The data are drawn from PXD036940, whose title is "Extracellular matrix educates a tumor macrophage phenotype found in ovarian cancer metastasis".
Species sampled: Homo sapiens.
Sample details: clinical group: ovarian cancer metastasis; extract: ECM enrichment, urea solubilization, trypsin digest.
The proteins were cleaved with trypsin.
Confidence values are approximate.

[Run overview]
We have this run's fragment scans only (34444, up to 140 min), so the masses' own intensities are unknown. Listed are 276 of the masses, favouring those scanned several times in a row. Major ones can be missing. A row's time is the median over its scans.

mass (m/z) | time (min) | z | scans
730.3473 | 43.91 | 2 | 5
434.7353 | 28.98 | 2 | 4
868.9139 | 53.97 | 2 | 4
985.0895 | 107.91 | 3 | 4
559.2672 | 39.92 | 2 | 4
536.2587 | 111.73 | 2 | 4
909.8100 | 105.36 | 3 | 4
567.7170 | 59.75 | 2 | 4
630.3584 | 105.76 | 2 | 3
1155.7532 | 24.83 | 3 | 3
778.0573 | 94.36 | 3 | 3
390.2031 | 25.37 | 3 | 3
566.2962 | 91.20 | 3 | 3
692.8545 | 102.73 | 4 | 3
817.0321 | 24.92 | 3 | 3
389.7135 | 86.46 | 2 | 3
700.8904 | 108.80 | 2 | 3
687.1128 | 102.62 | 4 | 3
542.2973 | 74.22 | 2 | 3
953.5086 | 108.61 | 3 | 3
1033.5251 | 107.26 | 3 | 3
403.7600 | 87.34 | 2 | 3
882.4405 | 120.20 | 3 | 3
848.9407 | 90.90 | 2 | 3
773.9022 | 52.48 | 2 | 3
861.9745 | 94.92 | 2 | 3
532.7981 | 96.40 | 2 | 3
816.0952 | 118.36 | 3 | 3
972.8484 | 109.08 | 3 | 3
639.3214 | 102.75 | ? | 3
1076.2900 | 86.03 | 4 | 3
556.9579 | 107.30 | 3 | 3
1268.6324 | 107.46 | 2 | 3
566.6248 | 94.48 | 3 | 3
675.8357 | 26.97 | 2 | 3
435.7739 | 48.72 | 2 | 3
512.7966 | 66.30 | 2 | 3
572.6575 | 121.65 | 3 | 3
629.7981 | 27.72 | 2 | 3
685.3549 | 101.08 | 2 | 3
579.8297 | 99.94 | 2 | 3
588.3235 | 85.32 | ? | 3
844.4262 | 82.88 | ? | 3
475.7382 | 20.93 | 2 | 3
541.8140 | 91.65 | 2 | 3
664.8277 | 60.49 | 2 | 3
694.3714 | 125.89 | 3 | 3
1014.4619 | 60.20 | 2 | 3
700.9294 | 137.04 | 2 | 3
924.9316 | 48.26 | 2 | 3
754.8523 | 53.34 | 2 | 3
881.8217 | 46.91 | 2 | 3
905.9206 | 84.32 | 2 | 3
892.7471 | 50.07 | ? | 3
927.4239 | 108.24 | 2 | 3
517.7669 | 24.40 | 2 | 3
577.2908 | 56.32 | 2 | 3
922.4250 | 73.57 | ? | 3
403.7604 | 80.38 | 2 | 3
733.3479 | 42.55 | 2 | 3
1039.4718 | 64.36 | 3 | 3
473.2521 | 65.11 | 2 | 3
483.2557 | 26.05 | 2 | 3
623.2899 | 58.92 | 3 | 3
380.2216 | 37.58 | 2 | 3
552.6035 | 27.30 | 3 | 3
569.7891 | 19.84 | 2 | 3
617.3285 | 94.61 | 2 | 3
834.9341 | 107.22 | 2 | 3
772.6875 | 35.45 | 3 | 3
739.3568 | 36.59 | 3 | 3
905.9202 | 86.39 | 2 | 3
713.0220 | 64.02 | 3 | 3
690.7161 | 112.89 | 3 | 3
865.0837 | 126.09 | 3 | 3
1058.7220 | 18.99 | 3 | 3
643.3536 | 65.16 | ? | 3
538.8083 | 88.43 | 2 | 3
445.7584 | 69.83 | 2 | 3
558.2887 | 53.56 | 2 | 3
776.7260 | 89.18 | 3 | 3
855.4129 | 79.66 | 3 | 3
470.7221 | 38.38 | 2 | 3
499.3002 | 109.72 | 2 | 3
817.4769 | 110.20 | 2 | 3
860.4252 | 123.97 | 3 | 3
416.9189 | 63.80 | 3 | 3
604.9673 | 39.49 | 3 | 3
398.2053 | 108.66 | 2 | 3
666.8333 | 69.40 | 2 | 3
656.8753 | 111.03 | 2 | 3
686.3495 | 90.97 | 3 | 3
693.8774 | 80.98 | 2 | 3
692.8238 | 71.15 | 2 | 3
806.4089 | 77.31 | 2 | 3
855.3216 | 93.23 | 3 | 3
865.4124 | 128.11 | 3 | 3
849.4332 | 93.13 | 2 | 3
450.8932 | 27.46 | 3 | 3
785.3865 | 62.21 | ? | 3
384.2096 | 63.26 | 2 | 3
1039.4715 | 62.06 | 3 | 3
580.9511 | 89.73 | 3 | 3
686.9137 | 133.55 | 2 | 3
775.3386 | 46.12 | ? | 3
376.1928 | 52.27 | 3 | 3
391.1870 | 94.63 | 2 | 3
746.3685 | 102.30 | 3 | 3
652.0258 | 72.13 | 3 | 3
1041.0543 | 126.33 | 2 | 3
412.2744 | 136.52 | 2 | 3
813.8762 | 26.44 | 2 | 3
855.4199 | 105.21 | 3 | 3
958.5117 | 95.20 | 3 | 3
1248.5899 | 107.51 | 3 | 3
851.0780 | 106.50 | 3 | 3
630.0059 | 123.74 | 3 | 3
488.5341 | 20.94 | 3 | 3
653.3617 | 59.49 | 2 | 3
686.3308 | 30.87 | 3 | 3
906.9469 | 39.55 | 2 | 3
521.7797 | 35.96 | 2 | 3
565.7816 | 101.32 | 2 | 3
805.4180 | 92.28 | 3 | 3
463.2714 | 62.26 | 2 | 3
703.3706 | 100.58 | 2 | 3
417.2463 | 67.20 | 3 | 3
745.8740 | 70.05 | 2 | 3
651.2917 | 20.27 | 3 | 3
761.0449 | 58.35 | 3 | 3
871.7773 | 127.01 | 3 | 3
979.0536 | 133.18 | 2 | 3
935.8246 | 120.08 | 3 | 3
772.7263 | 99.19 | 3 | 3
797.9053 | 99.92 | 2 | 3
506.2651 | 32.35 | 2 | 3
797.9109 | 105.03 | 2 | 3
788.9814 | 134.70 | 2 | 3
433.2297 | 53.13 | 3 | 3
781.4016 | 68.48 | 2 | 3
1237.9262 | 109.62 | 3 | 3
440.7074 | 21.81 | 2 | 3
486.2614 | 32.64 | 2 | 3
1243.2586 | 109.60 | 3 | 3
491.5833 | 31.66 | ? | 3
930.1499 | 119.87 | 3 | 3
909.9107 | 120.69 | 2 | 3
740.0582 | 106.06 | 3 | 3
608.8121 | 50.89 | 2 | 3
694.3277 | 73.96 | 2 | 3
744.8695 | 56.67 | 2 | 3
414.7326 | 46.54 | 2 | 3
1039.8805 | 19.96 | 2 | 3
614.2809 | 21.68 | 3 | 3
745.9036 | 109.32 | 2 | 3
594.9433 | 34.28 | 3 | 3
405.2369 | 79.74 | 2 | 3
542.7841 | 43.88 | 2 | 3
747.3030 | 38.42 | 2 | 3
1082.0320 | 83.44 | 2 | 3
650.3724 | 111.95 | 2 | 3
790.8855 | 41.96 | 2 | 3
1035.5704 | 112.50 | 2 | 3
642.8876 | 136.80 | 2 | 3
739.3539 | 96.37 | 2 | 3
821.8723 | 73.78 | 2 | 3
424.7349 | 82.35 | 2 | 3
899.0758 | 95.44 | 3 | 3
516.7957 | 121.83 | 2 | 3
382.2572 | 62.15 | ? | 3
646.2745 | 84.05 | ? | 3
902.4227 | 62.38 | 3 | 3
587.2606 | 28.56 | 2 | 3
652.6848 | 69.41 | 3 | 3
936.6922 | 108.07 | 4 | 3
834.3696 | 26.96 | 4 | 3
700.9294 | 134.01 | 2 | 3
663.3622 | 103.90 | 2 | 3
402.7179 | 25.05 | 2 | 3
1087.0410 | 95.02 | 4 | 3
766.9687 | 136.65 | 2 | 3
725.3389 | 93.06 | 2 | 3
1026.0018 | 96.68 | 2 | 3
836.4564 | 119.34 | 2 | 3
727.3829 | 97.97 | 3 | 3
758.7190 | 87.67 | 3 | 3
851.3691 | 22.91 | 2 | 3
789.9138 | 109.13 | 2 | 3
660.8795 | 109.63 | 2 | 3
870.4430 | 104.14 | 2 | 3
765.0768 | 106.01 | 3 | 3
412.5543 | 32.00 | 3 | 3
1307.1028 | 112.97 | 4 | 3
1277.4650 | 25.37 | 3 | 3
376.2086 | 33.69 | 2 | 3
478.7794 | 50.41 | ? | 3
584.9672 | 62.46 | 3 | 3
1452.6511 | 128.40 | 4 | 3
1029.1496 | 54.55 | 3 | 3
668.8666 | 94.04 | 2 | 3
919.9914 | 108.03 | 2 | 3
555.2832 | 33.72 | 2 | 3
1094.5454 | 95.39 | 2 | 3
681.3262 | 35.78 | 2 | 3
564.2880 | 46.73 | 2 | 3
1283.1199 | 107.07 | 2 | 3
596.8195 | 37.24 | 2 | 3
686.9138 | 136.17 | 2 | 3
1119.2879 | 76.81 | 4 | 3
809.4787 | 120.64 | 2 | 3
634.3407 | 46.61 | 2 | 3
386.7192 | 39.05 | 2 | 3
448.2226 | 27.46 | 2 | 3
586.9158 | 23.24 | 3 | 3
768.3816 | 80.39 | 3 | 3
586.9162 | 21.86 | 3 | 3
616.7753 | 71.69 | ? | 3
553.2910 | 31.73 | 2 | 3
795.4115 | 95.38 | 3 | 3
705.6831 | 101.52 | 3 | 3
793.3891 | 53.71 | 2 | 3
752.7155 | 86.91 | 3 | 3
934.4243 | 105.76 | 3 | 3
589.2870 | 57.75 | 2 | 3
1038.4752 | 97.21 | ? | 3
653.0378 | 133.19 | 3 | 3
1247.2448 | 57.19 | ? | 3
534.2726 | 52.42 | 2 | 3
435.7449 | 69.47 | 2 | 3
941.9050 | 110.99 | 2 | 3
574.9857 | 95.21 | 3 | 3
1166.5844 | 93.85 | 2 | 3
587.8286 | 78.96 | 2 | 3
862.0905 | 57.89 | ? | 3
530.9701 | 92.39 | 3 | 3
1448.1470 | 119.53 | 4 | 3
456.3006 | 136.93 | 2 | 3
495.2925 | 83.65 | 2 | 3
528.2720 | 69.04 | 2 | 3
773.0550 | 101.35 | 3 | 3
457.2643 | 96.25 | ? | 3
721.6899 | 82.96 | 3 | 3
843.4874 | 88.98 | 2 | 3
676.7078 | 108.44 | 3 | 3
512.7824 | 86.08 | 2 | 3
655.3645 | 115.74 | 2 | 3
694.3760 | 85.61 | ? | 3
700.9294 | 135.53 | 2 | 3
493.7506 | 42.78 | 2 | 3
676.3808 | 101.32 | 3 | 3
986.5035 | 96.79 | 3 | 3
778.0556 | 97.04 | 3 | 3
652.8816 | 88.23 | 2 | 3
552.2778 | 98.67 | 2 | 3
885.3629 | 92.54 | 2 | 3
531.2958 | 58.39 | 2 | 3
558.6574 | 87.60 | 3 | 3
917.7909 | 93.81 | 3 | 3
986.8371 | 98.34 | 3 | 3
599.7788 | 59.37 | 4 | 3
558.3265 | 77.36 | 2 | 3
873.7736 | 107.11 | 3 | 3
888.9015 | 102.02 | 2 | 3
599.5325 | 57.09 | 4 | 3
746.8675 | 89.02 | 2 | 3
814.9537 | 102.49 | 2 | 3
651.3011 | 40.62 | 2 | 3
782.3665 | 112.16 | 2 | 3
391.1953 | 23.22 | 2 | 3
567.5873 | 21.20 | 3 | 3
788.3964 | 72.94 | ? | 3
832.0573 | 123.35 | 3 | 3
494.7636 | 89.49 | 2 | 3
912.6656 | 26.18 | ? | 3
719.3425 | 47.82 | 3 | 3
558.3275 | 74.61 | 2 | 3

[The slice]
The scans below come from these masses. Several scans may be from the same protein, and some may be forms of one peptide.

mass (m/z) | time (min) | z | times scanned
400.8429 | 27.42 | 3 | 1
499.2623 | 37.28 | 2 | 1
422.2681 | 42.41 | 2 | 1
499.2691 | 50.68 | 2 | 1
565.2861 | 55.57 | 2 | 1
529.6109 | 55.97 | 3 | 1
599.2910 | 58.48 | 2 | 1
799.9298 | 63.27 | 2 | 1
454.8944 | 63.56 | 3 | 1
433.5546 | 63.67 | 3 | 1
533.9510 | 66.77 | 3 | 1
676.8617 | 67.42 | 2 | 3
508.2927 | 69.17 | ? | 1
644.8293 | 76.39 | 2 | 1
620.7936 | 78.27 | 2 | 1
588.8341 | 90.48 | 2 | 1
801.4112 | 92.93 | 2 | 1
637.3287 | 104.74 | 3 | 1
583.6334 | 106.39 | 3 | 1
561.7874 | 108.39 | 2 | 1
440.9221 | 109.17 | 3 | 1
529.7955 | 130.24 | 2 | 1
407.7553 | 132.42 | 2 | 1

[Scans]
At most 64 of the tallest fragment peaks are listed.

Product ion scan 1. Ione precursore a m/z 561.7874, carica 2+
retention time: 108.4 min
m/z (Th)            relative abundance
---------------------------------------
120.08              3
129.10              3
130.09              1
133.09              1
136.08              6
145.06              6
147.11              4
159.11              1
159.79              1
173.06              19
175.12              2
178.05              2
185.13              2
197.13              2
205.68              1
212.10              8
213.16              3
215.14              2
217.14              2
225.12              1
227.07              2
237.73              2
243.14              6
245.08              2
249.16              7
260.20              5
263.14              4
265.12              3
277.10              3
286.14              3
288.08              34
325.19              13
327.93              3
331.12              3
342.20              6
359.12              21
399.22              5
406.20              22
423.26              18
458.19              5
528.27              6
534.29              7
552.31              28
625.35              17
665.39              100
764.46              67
Ions assigned:
147.11  y1 +K
260.20  y2 +L
423.26  y3 +Y
552.31  y4 +E
665.39  y5 +L
764.46  y6 +V
173.06  b1 +(+43.01)-E
288.08  b2 +D
359.12  b3 +A
458.19  b4 +V
129.10  y1-H2O
130.09  y1-NH3
534.29  y4-H2O
145.06  a1
331.12  a3
213.16  internal VL
215.14  internal LE-CO
225.12  internal LE-H2O
243.14  internal LE
286.14  internal DAV
342.20  internal VLE
399.22  internal DAVL
406.20  internal LEY
136.08  Imm-Y
First choice: (+43.01)-EDAVLEYLK
Confidence: 90%
Close rivals: none close

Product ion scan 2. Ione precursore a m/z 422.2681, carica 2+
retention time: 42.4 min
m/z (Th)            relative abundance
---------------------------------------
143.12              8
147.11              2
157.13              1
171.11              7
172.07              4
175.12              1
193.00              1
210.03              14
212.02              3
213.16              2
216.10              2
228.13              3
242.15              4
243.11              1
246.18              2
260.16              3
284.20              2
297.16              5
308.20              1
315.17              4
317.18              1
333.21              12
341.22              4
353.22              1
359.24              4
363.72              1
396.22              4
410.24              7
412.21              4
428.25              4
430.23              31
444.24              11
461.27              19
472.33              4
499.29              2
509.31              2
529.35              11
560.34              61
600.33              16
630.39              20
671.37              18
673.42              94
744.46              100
Ions assigned:
147.11  y1 +K
246.18  y2 +V
333.21  y3 +S
461.27  y4 +Q
560.34  y5 +V
673.42  y6 +I
744.46  y7 +A
171.11  b2 +VA
284.20  b3 +I
444.24  y4-NH3
143.12  a2
213.16  internal IV
216.10  internal QS
228.13  internal VQ
297.16  internal VQS-H2O
315.17  internal VQS
341.22  internal IVQ
428.25  internal IVQS
First choice: VAIVQSVK
Confidence: 99%
Close rivals: none close

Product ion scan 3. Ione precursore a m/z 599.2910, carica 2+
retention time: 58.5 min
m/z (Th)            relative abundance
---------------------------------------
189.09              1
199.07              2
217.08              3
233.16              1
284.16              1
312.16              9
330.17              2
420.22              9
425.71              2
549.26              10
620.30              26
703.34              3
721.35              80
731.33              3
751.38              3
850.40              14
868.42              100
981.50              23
Ions assigned:
420.22  y4
549.26  y5 +E
620.30  y6 +A
721.35  y7 +T
868.42  y8 +F
981.50  y9 +L
217.08  b2 +DT
330.17  b3 +L
703.34  y7-H2O
850.40  y8-H2O
425.71  y8-H2O 2+
199.07  b2-H2O
312.16  b3-H2O
189.09  a2
First choice: DTLFTAESGTR
Confidence: 99%
Close rivals: none close

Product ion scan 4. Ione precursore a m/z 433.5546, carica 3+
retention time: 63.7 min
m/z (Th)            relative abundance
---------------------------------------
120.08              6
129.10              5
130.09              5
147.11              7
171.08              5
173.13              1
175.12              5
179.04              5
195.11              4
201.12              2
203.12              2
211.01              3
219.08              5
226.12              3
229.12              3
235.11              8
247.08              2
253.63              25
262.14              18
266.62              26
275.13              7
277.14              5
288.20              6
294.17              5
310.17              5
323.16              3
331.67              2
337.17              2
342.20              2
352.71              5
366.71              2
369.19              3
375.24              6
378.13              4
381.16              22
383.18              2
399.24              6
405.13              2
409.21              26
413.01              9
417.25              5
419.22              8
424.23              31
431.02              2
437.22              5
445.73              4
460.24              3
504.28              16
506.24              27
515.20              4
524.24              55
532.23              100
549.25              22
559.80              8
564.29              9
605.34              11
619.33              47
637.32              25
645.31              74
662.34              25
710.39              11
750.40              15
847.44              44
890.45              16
Ions assigned:
147.11  y1 +K
262.14  y2 +D
409.21  y3 +F
524.24  y4 +D
637.32  y5 +I
750.40  y6 +L
559.80  y9 2+ +RPD
337.17  b2 +(+43.01)-HR
549.25  b4 +PD
275.13  b4 2+
662.34  b5 +L
331.67  b5 2+
890.45  b7 +ID
445.73  b7 2+
129.10  y1-H2O
130.09  y1-NH3
532.23  b4-NH3
266.62  b4-NH3 2+
645.31  b5-NH3
323.16  b5-NH3 2+
437.22  b7-NH3 2+
201.12  internal DL-CO
229.12  internal DL
342.20  internal DLI
369.19  internal RPD
378.13  internal DFD
120.08  Imm-F
First choice: (+43.01)-HRPDLIDFDK
Confidence: 55%
Close rivals: none close

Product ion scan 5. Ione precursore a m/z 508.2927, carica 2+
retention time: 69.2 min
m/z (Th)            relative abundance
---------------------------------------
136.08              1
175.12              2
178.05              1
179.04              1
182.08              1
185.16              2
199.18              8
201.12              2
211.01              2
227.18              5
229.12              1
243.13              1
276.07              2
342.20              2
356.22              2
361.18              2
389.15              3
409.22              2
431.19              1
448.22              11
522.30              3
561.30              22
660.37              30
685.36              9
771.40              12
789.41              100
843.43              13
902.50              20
Ions assigned:
175.12  y1 +R
361.18  y3 +GE
448.22  y4 +S
561.30  y5 +L
660.37  y6 +V
789.41  y7 +E
902.50  y8 +L
227.18  b2 +LL
356.22  b3 +E
431.19  y4-NH3
771.40  y7-H2O
199.18  a2
201.12  internal LS
229.12  internal EV
243.13  internal LE
342.20  internal LEV
First choice: LLEVLSGER
Confidence: 50%
Close rivals: LLEVISGER, 50%
The I/L forms fit the peaks equally well.

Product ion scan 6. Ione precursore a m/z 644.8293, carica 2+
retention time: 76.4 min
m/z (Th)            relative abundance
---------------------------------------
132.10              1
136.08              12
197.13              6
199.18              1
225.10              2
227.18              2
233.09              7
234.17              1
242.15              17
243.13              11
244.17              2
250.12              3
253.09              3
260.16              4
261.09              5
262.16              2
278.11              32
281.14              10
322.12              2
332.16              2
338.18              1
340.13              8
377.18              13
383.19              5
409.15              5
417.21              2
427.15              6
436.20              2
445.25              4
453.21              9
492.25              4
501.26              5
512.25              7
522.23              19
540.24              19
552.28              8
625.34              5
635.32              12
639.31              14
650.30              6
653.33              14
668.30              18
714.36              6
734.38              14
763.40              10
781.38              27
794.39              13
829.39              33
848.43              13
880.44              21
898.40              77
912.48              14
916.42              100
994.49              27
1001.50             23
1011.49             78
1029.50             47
Ions assigned:
132.10  y1 +I
260.16  y2 +Q
912.48  y8
278.11  b2 +YN
377.18  b3 +V
714.36  b6 +ISH
829.39  b7 +D
916.42  b8 +S
1029.50  b9 +I
242.15  y2-H2O
243.13  y2-NH3
781.38  y7-H2O
261.09  b2-NH3
898.40  b8-H2O
1011.49  b9-H2O
250.12  a2
1001.50  a9
225.10  internal SH
253.09  internal HD
322.12  internal SHD-H2O
338.18  internal ISH
340.13  internal SHD
427.15  internal SHDS
453.21  internal ISHD
136.08  Imm-Y
First choice: YNVISHDSIQI
Confidence: 99%
Close rivals: none close

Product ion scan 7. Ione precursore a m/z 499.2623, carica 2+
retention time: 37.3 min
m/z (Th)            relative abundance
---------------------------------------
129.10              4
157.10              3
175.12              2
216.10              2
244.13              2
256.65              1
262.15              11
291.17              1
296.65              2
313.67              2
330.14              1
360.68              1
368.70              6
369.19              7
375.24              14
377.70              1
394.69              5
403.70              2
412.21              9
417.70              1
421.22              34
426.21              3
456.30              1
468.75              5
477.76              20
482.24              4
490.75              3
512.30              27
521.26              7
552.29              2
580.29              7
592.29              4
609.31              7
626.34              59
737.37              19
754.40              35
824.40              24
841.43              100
Ions assigned:
175.12  y1 +R
262.15  y2 +S
375.24  y3 +I
512.30  y4 +H
256.65  y4 2+
626.34  y5 +N
313.67  y5 2+
754.40  y6 +Q
377.70  y6 2+
841.43  y7 +S
421.22  y7 2+
157.10  b1 +(+43.01)-L
244.13  b2 +S
412.21  b7 2+
609.31  y5-NH3
737.37  y6-NH3
369.19  y6-NH3 2+
824.40  y7-NH3
129.10  a1
490.75  precursor-NH3 2+
216.10  internal SQ
330.14  internal SQN
First choice: (+43.01)-LSQNHISR
Confidence: 85%
Close rivals: none close

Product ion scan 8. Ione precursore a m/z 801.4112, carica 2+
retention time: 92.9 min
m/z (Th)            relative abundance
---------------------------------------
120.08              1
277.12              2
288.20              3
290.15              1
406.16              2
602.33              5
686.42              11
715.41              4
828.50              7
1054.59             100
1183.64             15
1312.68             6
Ions assigned:
288.20  y2 +IR
602.33  y5 +AQD
715.41  y6 +L
828.50  y7 +L
1054.59  y9 +PE
1183.64  y10 +E
1312.68  y11 +E
290.15  b3 +AAF
277.12  internal FE
406.16  internal FEE
120.08  Imm-F
First choice: AAFEEPELLAQDIR
Confidence: 99%
Close rivals: none close

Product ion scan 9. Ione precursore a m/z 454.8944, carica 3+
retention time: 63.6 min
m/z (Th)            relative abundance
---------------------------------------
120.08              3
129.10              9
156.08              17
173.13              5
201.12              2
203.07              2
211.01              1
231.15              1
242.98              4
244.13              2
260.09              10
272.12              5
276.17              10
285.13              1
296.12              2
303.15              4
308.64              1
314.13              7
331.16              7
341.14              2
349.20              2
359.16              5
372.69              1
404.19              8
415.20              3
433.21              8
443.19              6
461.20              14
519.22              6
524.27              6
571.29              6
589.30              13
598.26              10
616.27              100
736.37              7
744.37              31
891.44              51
Ions assigned:
156.08  y1 +H
303.15  y2 +F
404.19  y3 +T
519.22  y4 +D
616.27  y5 +P
308.64  y5 2+
744.37  y6 +K
372.69  y6 2+
891.44  y7 +F
524.27  y9 2+ +GV
201.12  b2 +LS
285.13  y2-H2O
598.26  y5-H2O
173.13  a2
203.07  internal SD
260.09  internal SDG
272.12  internal DGV
276.17  internal FK
296.12  internal PDT-H2O
314.13  internal PDT
359.16  internal SDGV
461.20  internal PDTF
120.08  Imm-F
First choice: LSDGVFKPDTFH
Confidence: 99%
Close rivals: none close

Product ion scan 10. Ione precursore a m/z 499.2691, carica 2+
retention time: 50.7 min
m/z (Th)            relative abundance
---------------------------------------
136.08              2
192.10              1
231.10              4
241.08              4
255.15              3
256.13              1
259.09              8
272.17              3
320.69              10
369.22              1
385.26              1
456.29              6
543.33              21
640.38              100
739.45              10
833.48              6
Ions assigned:
272.17  y2 +PR
385.26  y3 +L
456.29  y4 +A
543.33  y5 +S
640.38  y6 +P
320.69  y6 2+
739.45  y7 +V
259.09  b2 +EE
255.15  y2-NH3
241.08  b2-H2O
231.10  a2
256.13  internal PSA
369.22  internal PSAL
First choice: EEVPSALPR
Confidence: 99%
Close rivals: none close

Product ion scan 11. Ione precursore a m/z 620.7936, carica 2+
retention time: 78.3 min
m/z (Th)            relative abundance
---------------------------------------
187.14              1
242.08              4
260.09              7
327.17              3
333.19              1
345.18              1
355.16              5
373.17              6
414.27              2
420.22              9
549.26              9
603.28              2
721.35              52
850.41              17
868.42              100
Compared with scan 3, this peptide measures about 43.01 Da heavier. Shared peaks include that scan's y4, y5, y7 and y8. Moved by the same mass: scan 3's b2 to 260.09, b3 to 373.17.
Ions assigned:
333.19  y3 +GTR
420.22  y4 +S
549.26  y5 +E
721.35  y7 +TA
868.42  y8 +F
260.09  b2 +(+43.01)-DT
373.17  b3 +L
850.41  y8-H2O
242.08  b2-H2O
355.16  b3-H2O
603.28  b5-H2O
345.18  a3
First choice: (+43.01)-DTLFTAESGTR
Confidence: 85%
Close rivals: none close

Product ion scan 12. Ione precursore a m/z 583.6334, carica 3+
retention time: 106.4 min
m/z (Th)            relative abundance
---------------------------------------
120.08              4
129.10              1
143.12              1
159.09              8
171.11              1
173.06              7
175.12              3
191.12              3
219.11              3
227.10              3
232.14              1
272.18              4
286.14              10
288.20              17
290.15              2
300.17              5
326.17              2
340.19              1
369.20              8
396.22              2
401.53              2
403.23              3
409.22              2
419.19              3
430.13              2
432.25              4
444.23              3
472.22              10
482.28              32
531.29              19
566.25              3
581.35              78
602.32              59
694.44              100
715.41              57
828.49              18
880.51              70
Against scan 8, this peptide measures about 147.07 Da heavier. Recurring here: scan 8's y2, y5, y6 and y7.
Ions assigned:
175.12  y1 +R
288.20  y2 +I
403.23  y3 +D
531.29  y4 +Q
602.32  y5 +A
715.41  y6 +L
828.49  y7 +L
219.11  b2 +FA
290.15  b3 +A
566.25  b5 +FE
191.12  a2
340.19  internal PEL
419.19  internal AAFE
120.08  Imm-F
First choice: FAAFEEPELLAQDIR
Confidence: 99%
Close rivals: none close

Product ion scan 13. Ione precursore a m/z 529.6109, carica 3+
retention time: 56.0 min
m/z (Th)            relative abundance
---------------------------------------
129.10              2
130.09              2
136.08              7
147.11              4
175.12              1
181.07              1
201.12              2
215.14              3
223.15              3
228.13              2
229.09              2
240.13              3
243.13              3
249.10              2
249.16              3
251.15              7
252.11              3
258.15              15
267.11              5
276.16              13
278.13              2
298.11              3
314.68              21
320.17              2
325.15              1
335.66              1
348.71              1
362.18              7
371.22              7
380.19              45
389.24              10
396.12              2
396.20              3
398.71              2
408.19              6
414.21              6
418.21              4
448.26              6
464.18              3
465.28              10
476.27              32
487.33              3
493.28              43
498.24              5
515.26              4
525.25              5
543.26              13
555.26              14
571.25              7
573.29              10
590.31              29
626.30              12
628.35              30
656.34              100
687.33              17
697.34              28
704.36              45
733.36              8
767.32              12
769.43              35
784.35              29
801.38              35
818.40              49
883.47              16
Ions assigned:
147.11  y1 +K
276.16  y2 +E
389.24  y3 +I
476.27  y4 +S
590.31  y5 +N
704.36  y6 +N
818.40  y7 +N
243.13  b2 +LE
380.19  b3 +H
493.28  b4 +L
656.34  b5 +Y
769.43  b6 +L
883.47  b7 +N
129.10  y1-H2O
130.09  y1-NH3
258.15  y2-H2O
573.29  y5-NH3
687.33  y6-NH3
801.38  y7-NH3
362.18  b3-H2O
215.14  a2
465.28  a4
628.35  a5
201.12  internal SI
223.15  internal HL-CO
228.13  internal LN
229.09  internal NN
249.10  internal EH-H2O
251.15  internal HL
267.11  internal EH
414.21  internal HLY
543.26  internal EHLY
136.08  Imm-Y
First choice: LEHLYLNNNSIEK
Confidence: 99%
Close rivals: none close

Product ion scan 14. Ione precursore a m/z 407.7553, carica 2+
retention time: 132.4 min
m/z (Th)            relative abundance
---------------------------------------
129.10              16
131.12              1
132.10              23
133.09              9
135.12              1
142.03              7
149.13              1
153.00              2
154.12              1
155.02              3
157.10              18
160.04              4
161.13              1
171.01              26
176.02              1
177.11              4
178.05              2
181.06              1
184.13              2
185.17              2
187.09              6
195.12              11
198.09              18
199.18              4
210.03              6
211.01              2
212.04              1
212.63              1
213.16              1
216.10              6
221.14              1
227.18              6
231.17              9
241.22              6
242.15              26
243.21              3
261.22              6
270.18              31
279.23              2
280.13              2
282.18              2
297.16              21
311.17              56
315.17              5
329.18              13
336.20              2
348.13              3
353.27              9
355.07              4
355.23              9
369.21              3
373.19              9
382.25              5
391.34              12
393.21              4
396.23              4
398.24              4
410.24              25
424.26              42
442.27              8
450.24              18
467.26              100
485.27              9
Ions assigned:
132.10  y1 +I
231.17  y2 +V
157.10  b1 +(+43.01)-L
270.18  b2 +L
398.24  b3 +Q
485.27  b4 +S
213.16  y2-H2O
467.26  b4-H2O
129.10  a1
297.16  internal QSV-H2O
311.17  internal LQS-H2O
315.17  internal QSV
329.18  internal LQS
First choice: (+43.01)-LLQSVVI
Confidence: 90%
Close rivals: none close

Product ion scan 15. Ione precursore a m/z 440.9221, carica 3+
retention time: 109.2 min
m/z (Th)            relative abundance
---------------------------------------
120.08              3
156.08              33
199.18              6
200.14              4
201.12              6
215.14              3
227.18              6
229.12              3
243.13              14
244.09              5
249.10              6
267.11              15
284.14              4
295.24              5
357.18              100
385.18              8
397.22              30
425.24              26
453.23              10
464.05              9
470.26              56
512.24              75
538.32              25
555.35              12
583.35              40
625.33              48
Ions assigned:
156.08  y1 +H
284.14  y2 +Q
397.22  y3 +L
512.24  y4 +D
625.33  y5 +L
243.13  b2 +LE
357.18  b3 +N
470.26  b4 +L
583.35  b5 +L
267.11  y2-NH3
453.23  b4-NH3
215.14  a2
555.35  a5
199.18  internal LL-CO
201.12  internal LD-CO
227.18  internal LL
229.12  internal LD
244.09  internal EN
First choice: LENLLLLDLQH
Confidence: 99%
Close rivals: none close

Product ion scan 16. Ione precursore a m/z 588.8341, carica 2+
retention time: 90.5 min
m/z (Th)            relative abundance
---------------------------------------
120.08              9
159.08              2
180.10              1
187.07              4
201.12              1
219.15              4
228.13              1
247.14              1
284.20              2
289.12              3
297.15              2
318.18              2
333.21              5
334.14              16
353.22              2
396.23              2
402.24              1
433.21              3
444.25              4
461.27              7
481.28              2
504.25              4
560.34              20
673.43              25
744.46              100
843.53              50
Compared with scan 2, this peptide measures about 333.13 Da heavier. The peaks in common include that scan's y3, y4, y5, y6 and y7. Shifted by that mass: scan 2's b2 to 504.25 (b5 here).
Ions assigned:
333.21  y3 +SVK
461.27  y4 +Q
560.34  y5 +V
673.43  y6 +I
744.46  y7 +A
843.53  y8 +V
187.07  b2 +DA
334.14  b3 +F
433.21  b4 +V
504.25  b5 +A
444.25  y4-NH3
159.08  a2
219.15  internal FV-CO
228.13  internal VQ
247.14  internal FV
284.20  internal VAI
318.18  internal AFV
120.08  Imm-F
First choice: DAFVAIVQSVK
Confidence: 99%
Close rivals: none close

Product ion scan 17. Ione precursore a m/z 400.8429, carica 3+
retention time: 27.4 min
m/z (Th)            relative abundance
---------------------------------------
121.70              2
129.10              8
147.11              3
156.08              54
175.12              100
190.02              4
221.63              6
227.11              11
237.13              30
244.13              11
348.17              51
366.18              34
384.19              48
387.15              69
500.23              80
Ions assigned:
156.08  y1 +H
227.11  y2 +A
387.15  y3 +C(+57.02)
500.23  y4 +L
237.13  b2 +HV
366.18  b3 +E
348.17  b3-H2O
First choice: HVEM(+15.99)TSLC(+57.02)AH
Confidence: 99%
Close rivals: none close

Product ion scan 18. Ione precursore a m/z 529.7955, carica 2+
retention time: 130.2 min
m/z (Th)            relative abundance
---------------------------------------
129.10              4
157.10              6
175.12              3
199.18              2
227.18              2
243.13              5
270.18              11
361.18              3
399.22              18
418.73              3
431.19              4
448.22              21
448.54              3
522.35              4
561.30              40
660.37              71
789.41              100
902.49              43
Ions assigned:
175.12  y1 +R
361.18  y3 +GE
448.22  y4 +S
561.30  y5 +L
660.37  y6 +V
789.41  y7 +E
902.49  y8 +L
157.10  b1 +(+43.01)-L
270.18  b2 +L
399.22  b3 +E
431.19  y4-NH3
129.10  a1
243.13  internal LE
First choice: (+43.01)-LLEVLSGER
Confidence: 45%
Close rivals: (+43.01)-LLEVISGER, 45%
The I/L forms fit the peaks equally well.

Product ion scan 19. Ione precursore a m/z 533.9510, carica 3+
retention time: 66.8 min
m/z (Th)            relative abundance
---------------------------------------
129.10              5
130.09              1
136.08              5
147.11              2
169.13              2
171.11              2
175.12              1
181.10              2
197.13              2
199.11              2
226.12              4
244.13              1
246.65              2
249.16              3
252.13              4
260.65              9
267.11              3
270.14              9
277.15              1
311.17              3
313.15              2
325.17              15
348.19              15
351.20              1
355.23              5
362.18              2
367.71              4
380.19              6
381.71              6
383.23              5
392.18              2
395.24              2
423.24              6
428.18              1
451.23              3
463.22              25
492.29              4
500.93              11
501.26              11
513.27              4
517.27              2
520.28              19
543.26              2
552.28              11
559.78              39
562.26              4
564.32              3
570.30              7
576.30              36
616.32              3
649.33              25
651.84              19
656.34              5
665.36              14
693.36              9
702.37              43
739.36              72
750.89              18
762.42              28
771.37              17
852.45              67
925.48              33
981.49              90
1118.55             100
Ions assigned:
147.11  y1 +K
348.19  y3 +SN
463.22  y4 +D
576.30  y5 +L
739.36  y6 +Y
852.45  y7 +L
981.49  y8 +Q(+0.98)
1118.55  y9 +H
559.78  y9 2+
616.32  y10 2+ +I
651.84  y11 2+ +A
702.37  y12 2+ +T
750.89  y13 2+ +P
500.93  y13 3+
197.13  b2 +VP
129.10  y1-H2O
130.09  y1-NH3
244.13  y2-NH3
693.36  y12-H2O 2+
351.20  b4-H2O
169.13  a2
171.11  internal PT-CO
181.10  internal PT-H2O
199.11  internal PT
249.16  internal LY-CO
252.13  internal PTA-H2O
267.11  internal HQ(+0.98)
270.14  internal PTA
277.15  internal LY
380.19  internal IHQ(+0.98)
383.23  internal PTAI
392.18  internal YLD
423.24  internal TAIH
451.23  internal AIHQ(+0.98)
520.28  internal PTAIH
543.26  internal HQ(+0.98)LY
649.33  internal PTAIHQ(+0.98)
136.08  Imm-Y
501.26  y13 3+ isotope
First choice: VPTAIHQ(+0.98)LYLDSNK
Confidence: 99%
Close rivals: none close

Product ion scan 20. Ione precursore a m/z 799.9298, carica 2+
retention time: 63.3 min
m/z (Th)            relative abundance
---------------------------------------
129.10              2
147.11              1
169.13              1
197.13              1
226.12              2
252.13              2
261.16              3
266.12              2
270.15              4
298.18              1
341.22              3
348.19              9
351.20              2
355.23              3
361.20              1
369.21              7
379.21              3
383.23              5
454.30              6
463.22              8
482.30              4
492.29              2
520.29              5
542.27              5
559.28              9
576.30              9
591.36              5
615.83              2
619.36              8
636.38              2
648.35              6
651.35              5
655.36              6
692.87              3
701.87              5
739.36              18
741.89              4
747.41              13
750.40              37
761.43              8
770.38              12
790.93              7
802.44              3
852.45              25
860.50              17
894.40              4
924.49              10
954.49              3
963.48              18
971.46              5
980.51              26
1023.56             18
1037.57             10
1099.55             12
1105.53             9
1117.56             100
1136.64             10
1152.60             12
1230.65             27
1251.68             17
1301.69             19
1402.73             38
Against scan 19, the neutral mass is about 0.99 Da lighter. Shared peaks include that scan's b2, y1, y3, y4, y5, y6 and y7. Moved by the same mass, divided by the ion's charge: that scan's y8 to 980.51, y9 to 1117.56, y9 2+ to 559.28, y10 2+ to 615.83, y11 2+ to 651.35.
Ions assigned:
147.11  y1 +K
261.16  y2 +N
348.19  y3 +S
463.22  y4 +D
576.30  y5 +L
739.36  y6 +Y
852.45  y7 +L
980.51  y8 +Q
1117.56  y9 +H
559.28  y9 2+
1230.65  y10 +I
615.83  y10 2+
1301.69  y11 +A
651.35  y11 2+
1402.73  y12 +T
701.87  y12 2+
750.40  y13 2+ +P
197.13  b2 +VP
298.18  b3 +T
369.21  b4 +A
482.30  b5 +I
619.36  b6 +H
747.41  b7 +Q
860.50  b8 +L
1023.56  b9 +Y
1136.64  b10 +L
1251.68  b11 +D
129.10  y1-H2O
963.48  y8-NH3
1099.55  y9-H2O
692.87  y12-H2O 2+
741.89  y13-NH3 2+
351.20  b4-H2O
169.13  a2
341.22  a4
454.30  a5
591.36  a6
790.93  precursor-H2O 2+
252.13  internal PTA-H2O
266.12  internal HQ
270.15  internal PTA
379.21  internal IHQ
383.23  internal PTAI
492.29  internal IHQL
520.29  internal PTAIH
542.27  internal HQLY
648.35  internal PTAIHQ
First choice: VPTAIHQLYLDSNK
Confidence: 99%
Close rivals: none close

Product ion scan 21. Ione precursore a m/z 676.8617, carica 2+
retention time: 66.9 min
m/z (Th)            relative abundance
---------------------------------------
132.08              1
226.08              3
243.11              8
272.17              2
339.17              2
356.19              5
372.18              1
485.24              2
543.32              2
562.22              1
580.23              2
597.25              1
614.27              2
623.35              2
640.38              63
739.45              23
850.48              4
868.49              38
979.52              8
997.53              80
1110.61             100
Relative to scan 10, this peptide measures about 355.19 Da heavier. Shared peaks include scan 10's y2, y5, y6 and y7. Moved by the same mass: that scan's b2 to 614.27 (b5 here).
Ions assigned:
272.17  y2 +PR
543.32  y5 +SAL
640.38  y6 +P
739.45  y7 +V
868.49  y8 +E
997.53  y9 +E
1110.61  y10 +L
243.11  b2 +NQ
356.19  b3 +L
485.24  b4 +E
614.27  b5 +E
623.35  y6-NH3
850.48  y8-H2O
979.52  y9-H2O
226.08  b2-NH3
339.17  b3-NH3
597.25  b5-NH3
372.18  internal LEE
First choice: NQLEEVPSALPR
Confidence: 99%
Close rivals: none close

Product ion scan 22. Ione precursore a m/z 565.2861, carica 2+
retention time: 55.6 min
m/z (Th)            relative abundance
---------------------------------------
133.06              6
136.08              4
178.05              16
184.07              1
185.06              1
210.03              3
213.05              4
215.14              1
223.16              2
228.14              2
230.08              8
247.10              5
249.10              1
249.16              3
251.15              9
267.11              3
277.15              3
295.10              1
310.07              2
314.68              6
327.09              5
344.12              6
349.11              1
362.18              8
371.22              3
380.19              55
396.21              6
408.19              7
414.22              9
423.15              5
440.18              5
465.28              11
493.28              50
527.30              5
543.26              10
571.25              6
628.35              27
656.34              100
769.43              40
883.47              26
Relative to scan 13, this peptide measures about 457.25 Da lighter. The peaks in common include scan 13's b3, b4, b5, b6 and b7. Shifted by that mass: that scan's y5 to 133.06 (y1 here), y6 to 247.10 (y2 here).
Ions assigned:
133.06  y1 +N
247.10  y2 +N
380.19  b3 +LEH
493.28  b4 +L
656.34  b5 +Y
769.43  b6 +L
883.47  b7 +N
230.08  y2-NH3
344.12  y3-NH3
362.18  b3-H2O
215.14  a2
465.28  a4
628.35  a5
223.16  internal HL-CO
228.14  internal LN
249.10  internal EH-H2O
249.16  internal LY-CO
251.15  internal HL
267.11  internal EH
277.15  internal LY
414.22  internal HLY
527.30  internal HLYL
543.26  internal EHLY
136.08  Imm-Y
First choice: LEHLYLNNN
Confidence: 99%
Close rivals: none close

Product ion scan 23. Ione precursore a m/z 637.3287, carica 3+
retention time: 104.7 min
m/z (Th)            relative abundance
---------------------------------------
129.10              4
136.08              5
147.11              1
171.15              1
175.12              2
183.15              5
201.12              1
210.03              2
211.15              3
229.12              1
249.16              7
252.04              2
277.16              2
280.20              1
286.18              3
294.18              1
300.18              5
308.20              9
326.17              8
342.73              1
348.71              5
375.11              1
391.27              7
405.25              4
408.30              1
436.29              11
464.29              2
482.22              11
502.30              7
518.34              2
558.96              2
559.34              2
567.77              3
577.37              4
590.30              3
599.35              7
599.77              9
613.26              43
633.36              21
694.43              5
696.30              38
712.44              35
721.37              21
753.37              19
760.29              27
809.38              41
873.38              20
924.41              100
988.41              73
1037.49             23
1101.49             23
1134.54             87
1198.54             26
Ions assigned:
175.12  y1 +R
482.22  y3 +C(+57.02)F
613.26  y4 +M
760.29  y5 +M(+15.99)
873.38  y6 +L
988.41  y7 +D
1101.49  y8 +L
1198.54  y9 +P
599.77  y9 2+
753.37  y12 2+ +PPI
277.16  b2 +YL
405.25  b3 +K
502.30  b4 +P
599.35  b5 +P
300.18  b5 2+
712.44  b6 +I
696.30  y5-CH4SO
809.38  y6-CH4SO
924.41  y7-CH4SO
1037.49  y8-CH4SO
1134.54  y9-CH4SO
567.77  y9-CH4SO 2+
721.37  y12-CH4SO 2+
694.43  b6-H2O
249.16  a2
183.15  internal PI-CO
201.12  internal LD-CO
211.15  internal PI
229.12  internal LD
308.20  internal PPI
326.17  internal PLD
436.29  internal LKPP
518.34  internal PPIPL
633.36  internal PPIPLD
136.08  Imm-Y
First choice: YLKPPIPLDLM(+15.99)MC(+57.02)FR
Confidence: 98%
Close rivals: none close

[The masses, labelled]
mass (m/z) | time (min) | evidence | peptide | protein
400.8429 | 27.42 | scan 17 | HVEM(+15.99)TSLC(+57.02)AH | COL14A1
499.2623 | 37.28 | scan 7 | (+43.01)-LSQNHISR | PRELP
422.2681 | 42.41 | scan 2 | VAIVQSVK | ANXA6
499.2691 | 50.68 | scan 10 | EEVPSALPR | PRELP
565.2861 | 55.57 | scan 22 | LEHLYLNNN | PRELP
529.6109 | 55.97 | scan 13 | LEHLYLNNNSIEK | PRELP
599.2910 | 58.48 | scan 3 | DTLFTAESGTR | COL14A1
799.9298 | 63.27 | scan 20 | VPTAIHQLYLDSNK | PRELP
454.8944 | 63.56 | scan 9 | LSDGVFKPDTFH | PRELP
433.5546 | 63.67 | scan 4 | (+43.01)-HRPDLIDFDK (uncertain) | SPTBN1 (or a close relative), if the peptide is right
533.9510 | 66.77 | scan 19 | VPTAIHQ(+0.98)LYLDSNK | PRELP
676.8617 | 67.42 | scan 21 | NQLEEVPSALPR | PRELP
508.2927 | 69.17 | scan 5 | LLEVLSGER (I or L uncertain) | SPTBN1 (or a close relative)
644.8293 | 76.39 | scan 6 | YNVISHDSIQI | COL14A1
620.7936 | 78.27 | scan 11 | (+43.01)-DTLFTAESGTR | COL14A1
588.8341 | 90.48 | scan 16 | DAFVAIVQSVK | ANXA6
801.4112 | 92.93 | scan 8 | AAFEEPELLAQDIR | EPHX1
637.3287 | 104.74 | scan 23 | YLKPPIPLDLM(+15.99)MC(+57.02)FR | PRELP
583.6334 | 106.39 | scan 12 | FAAFEEPELLAQDIR | EPHX1
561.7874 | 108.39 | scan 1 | (+43.01)-EDAVLEYLK | MSN
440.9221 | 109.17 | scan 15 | LENLLLLDLQH | PRELP
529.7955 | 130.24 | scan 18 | (+43.01)-LLEVLSGER (I or L uncertain) | SPTBN1 (or a close relative)
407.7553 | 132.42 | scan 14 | (+43.01)-LLQSVVI | PRELP

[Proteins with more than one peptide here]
- Scans 2 and 16: 2 peptides of Annexin A6 (ANXA6, P08133). These scans cover residues 588-598 of its 673 residues.
- Scans 3, 6, 11 and 17: 3 peptides of Collagen alpha-1(XIV) chain (COL14A1, Q05707). These scans cover residues 38-48, 929-938 and 1121-1131 of its 1796 residues.
- Scans 7, 9, 10, 13, 14, 15, 19, 20, 21, 22 and 23: 10 peptides of Prolargin (PRELP, P51888). These scans cover residues 160-171, 178-185, 194-204, 207-218, 240-253, 313-325 and 361-382 of its 382 residues.
- Scans 8 and 12: 2 peptides of Epoxide hydrolase 1 (EPHX1, P07099). These scans cover residues 432-446 of its 455 residues.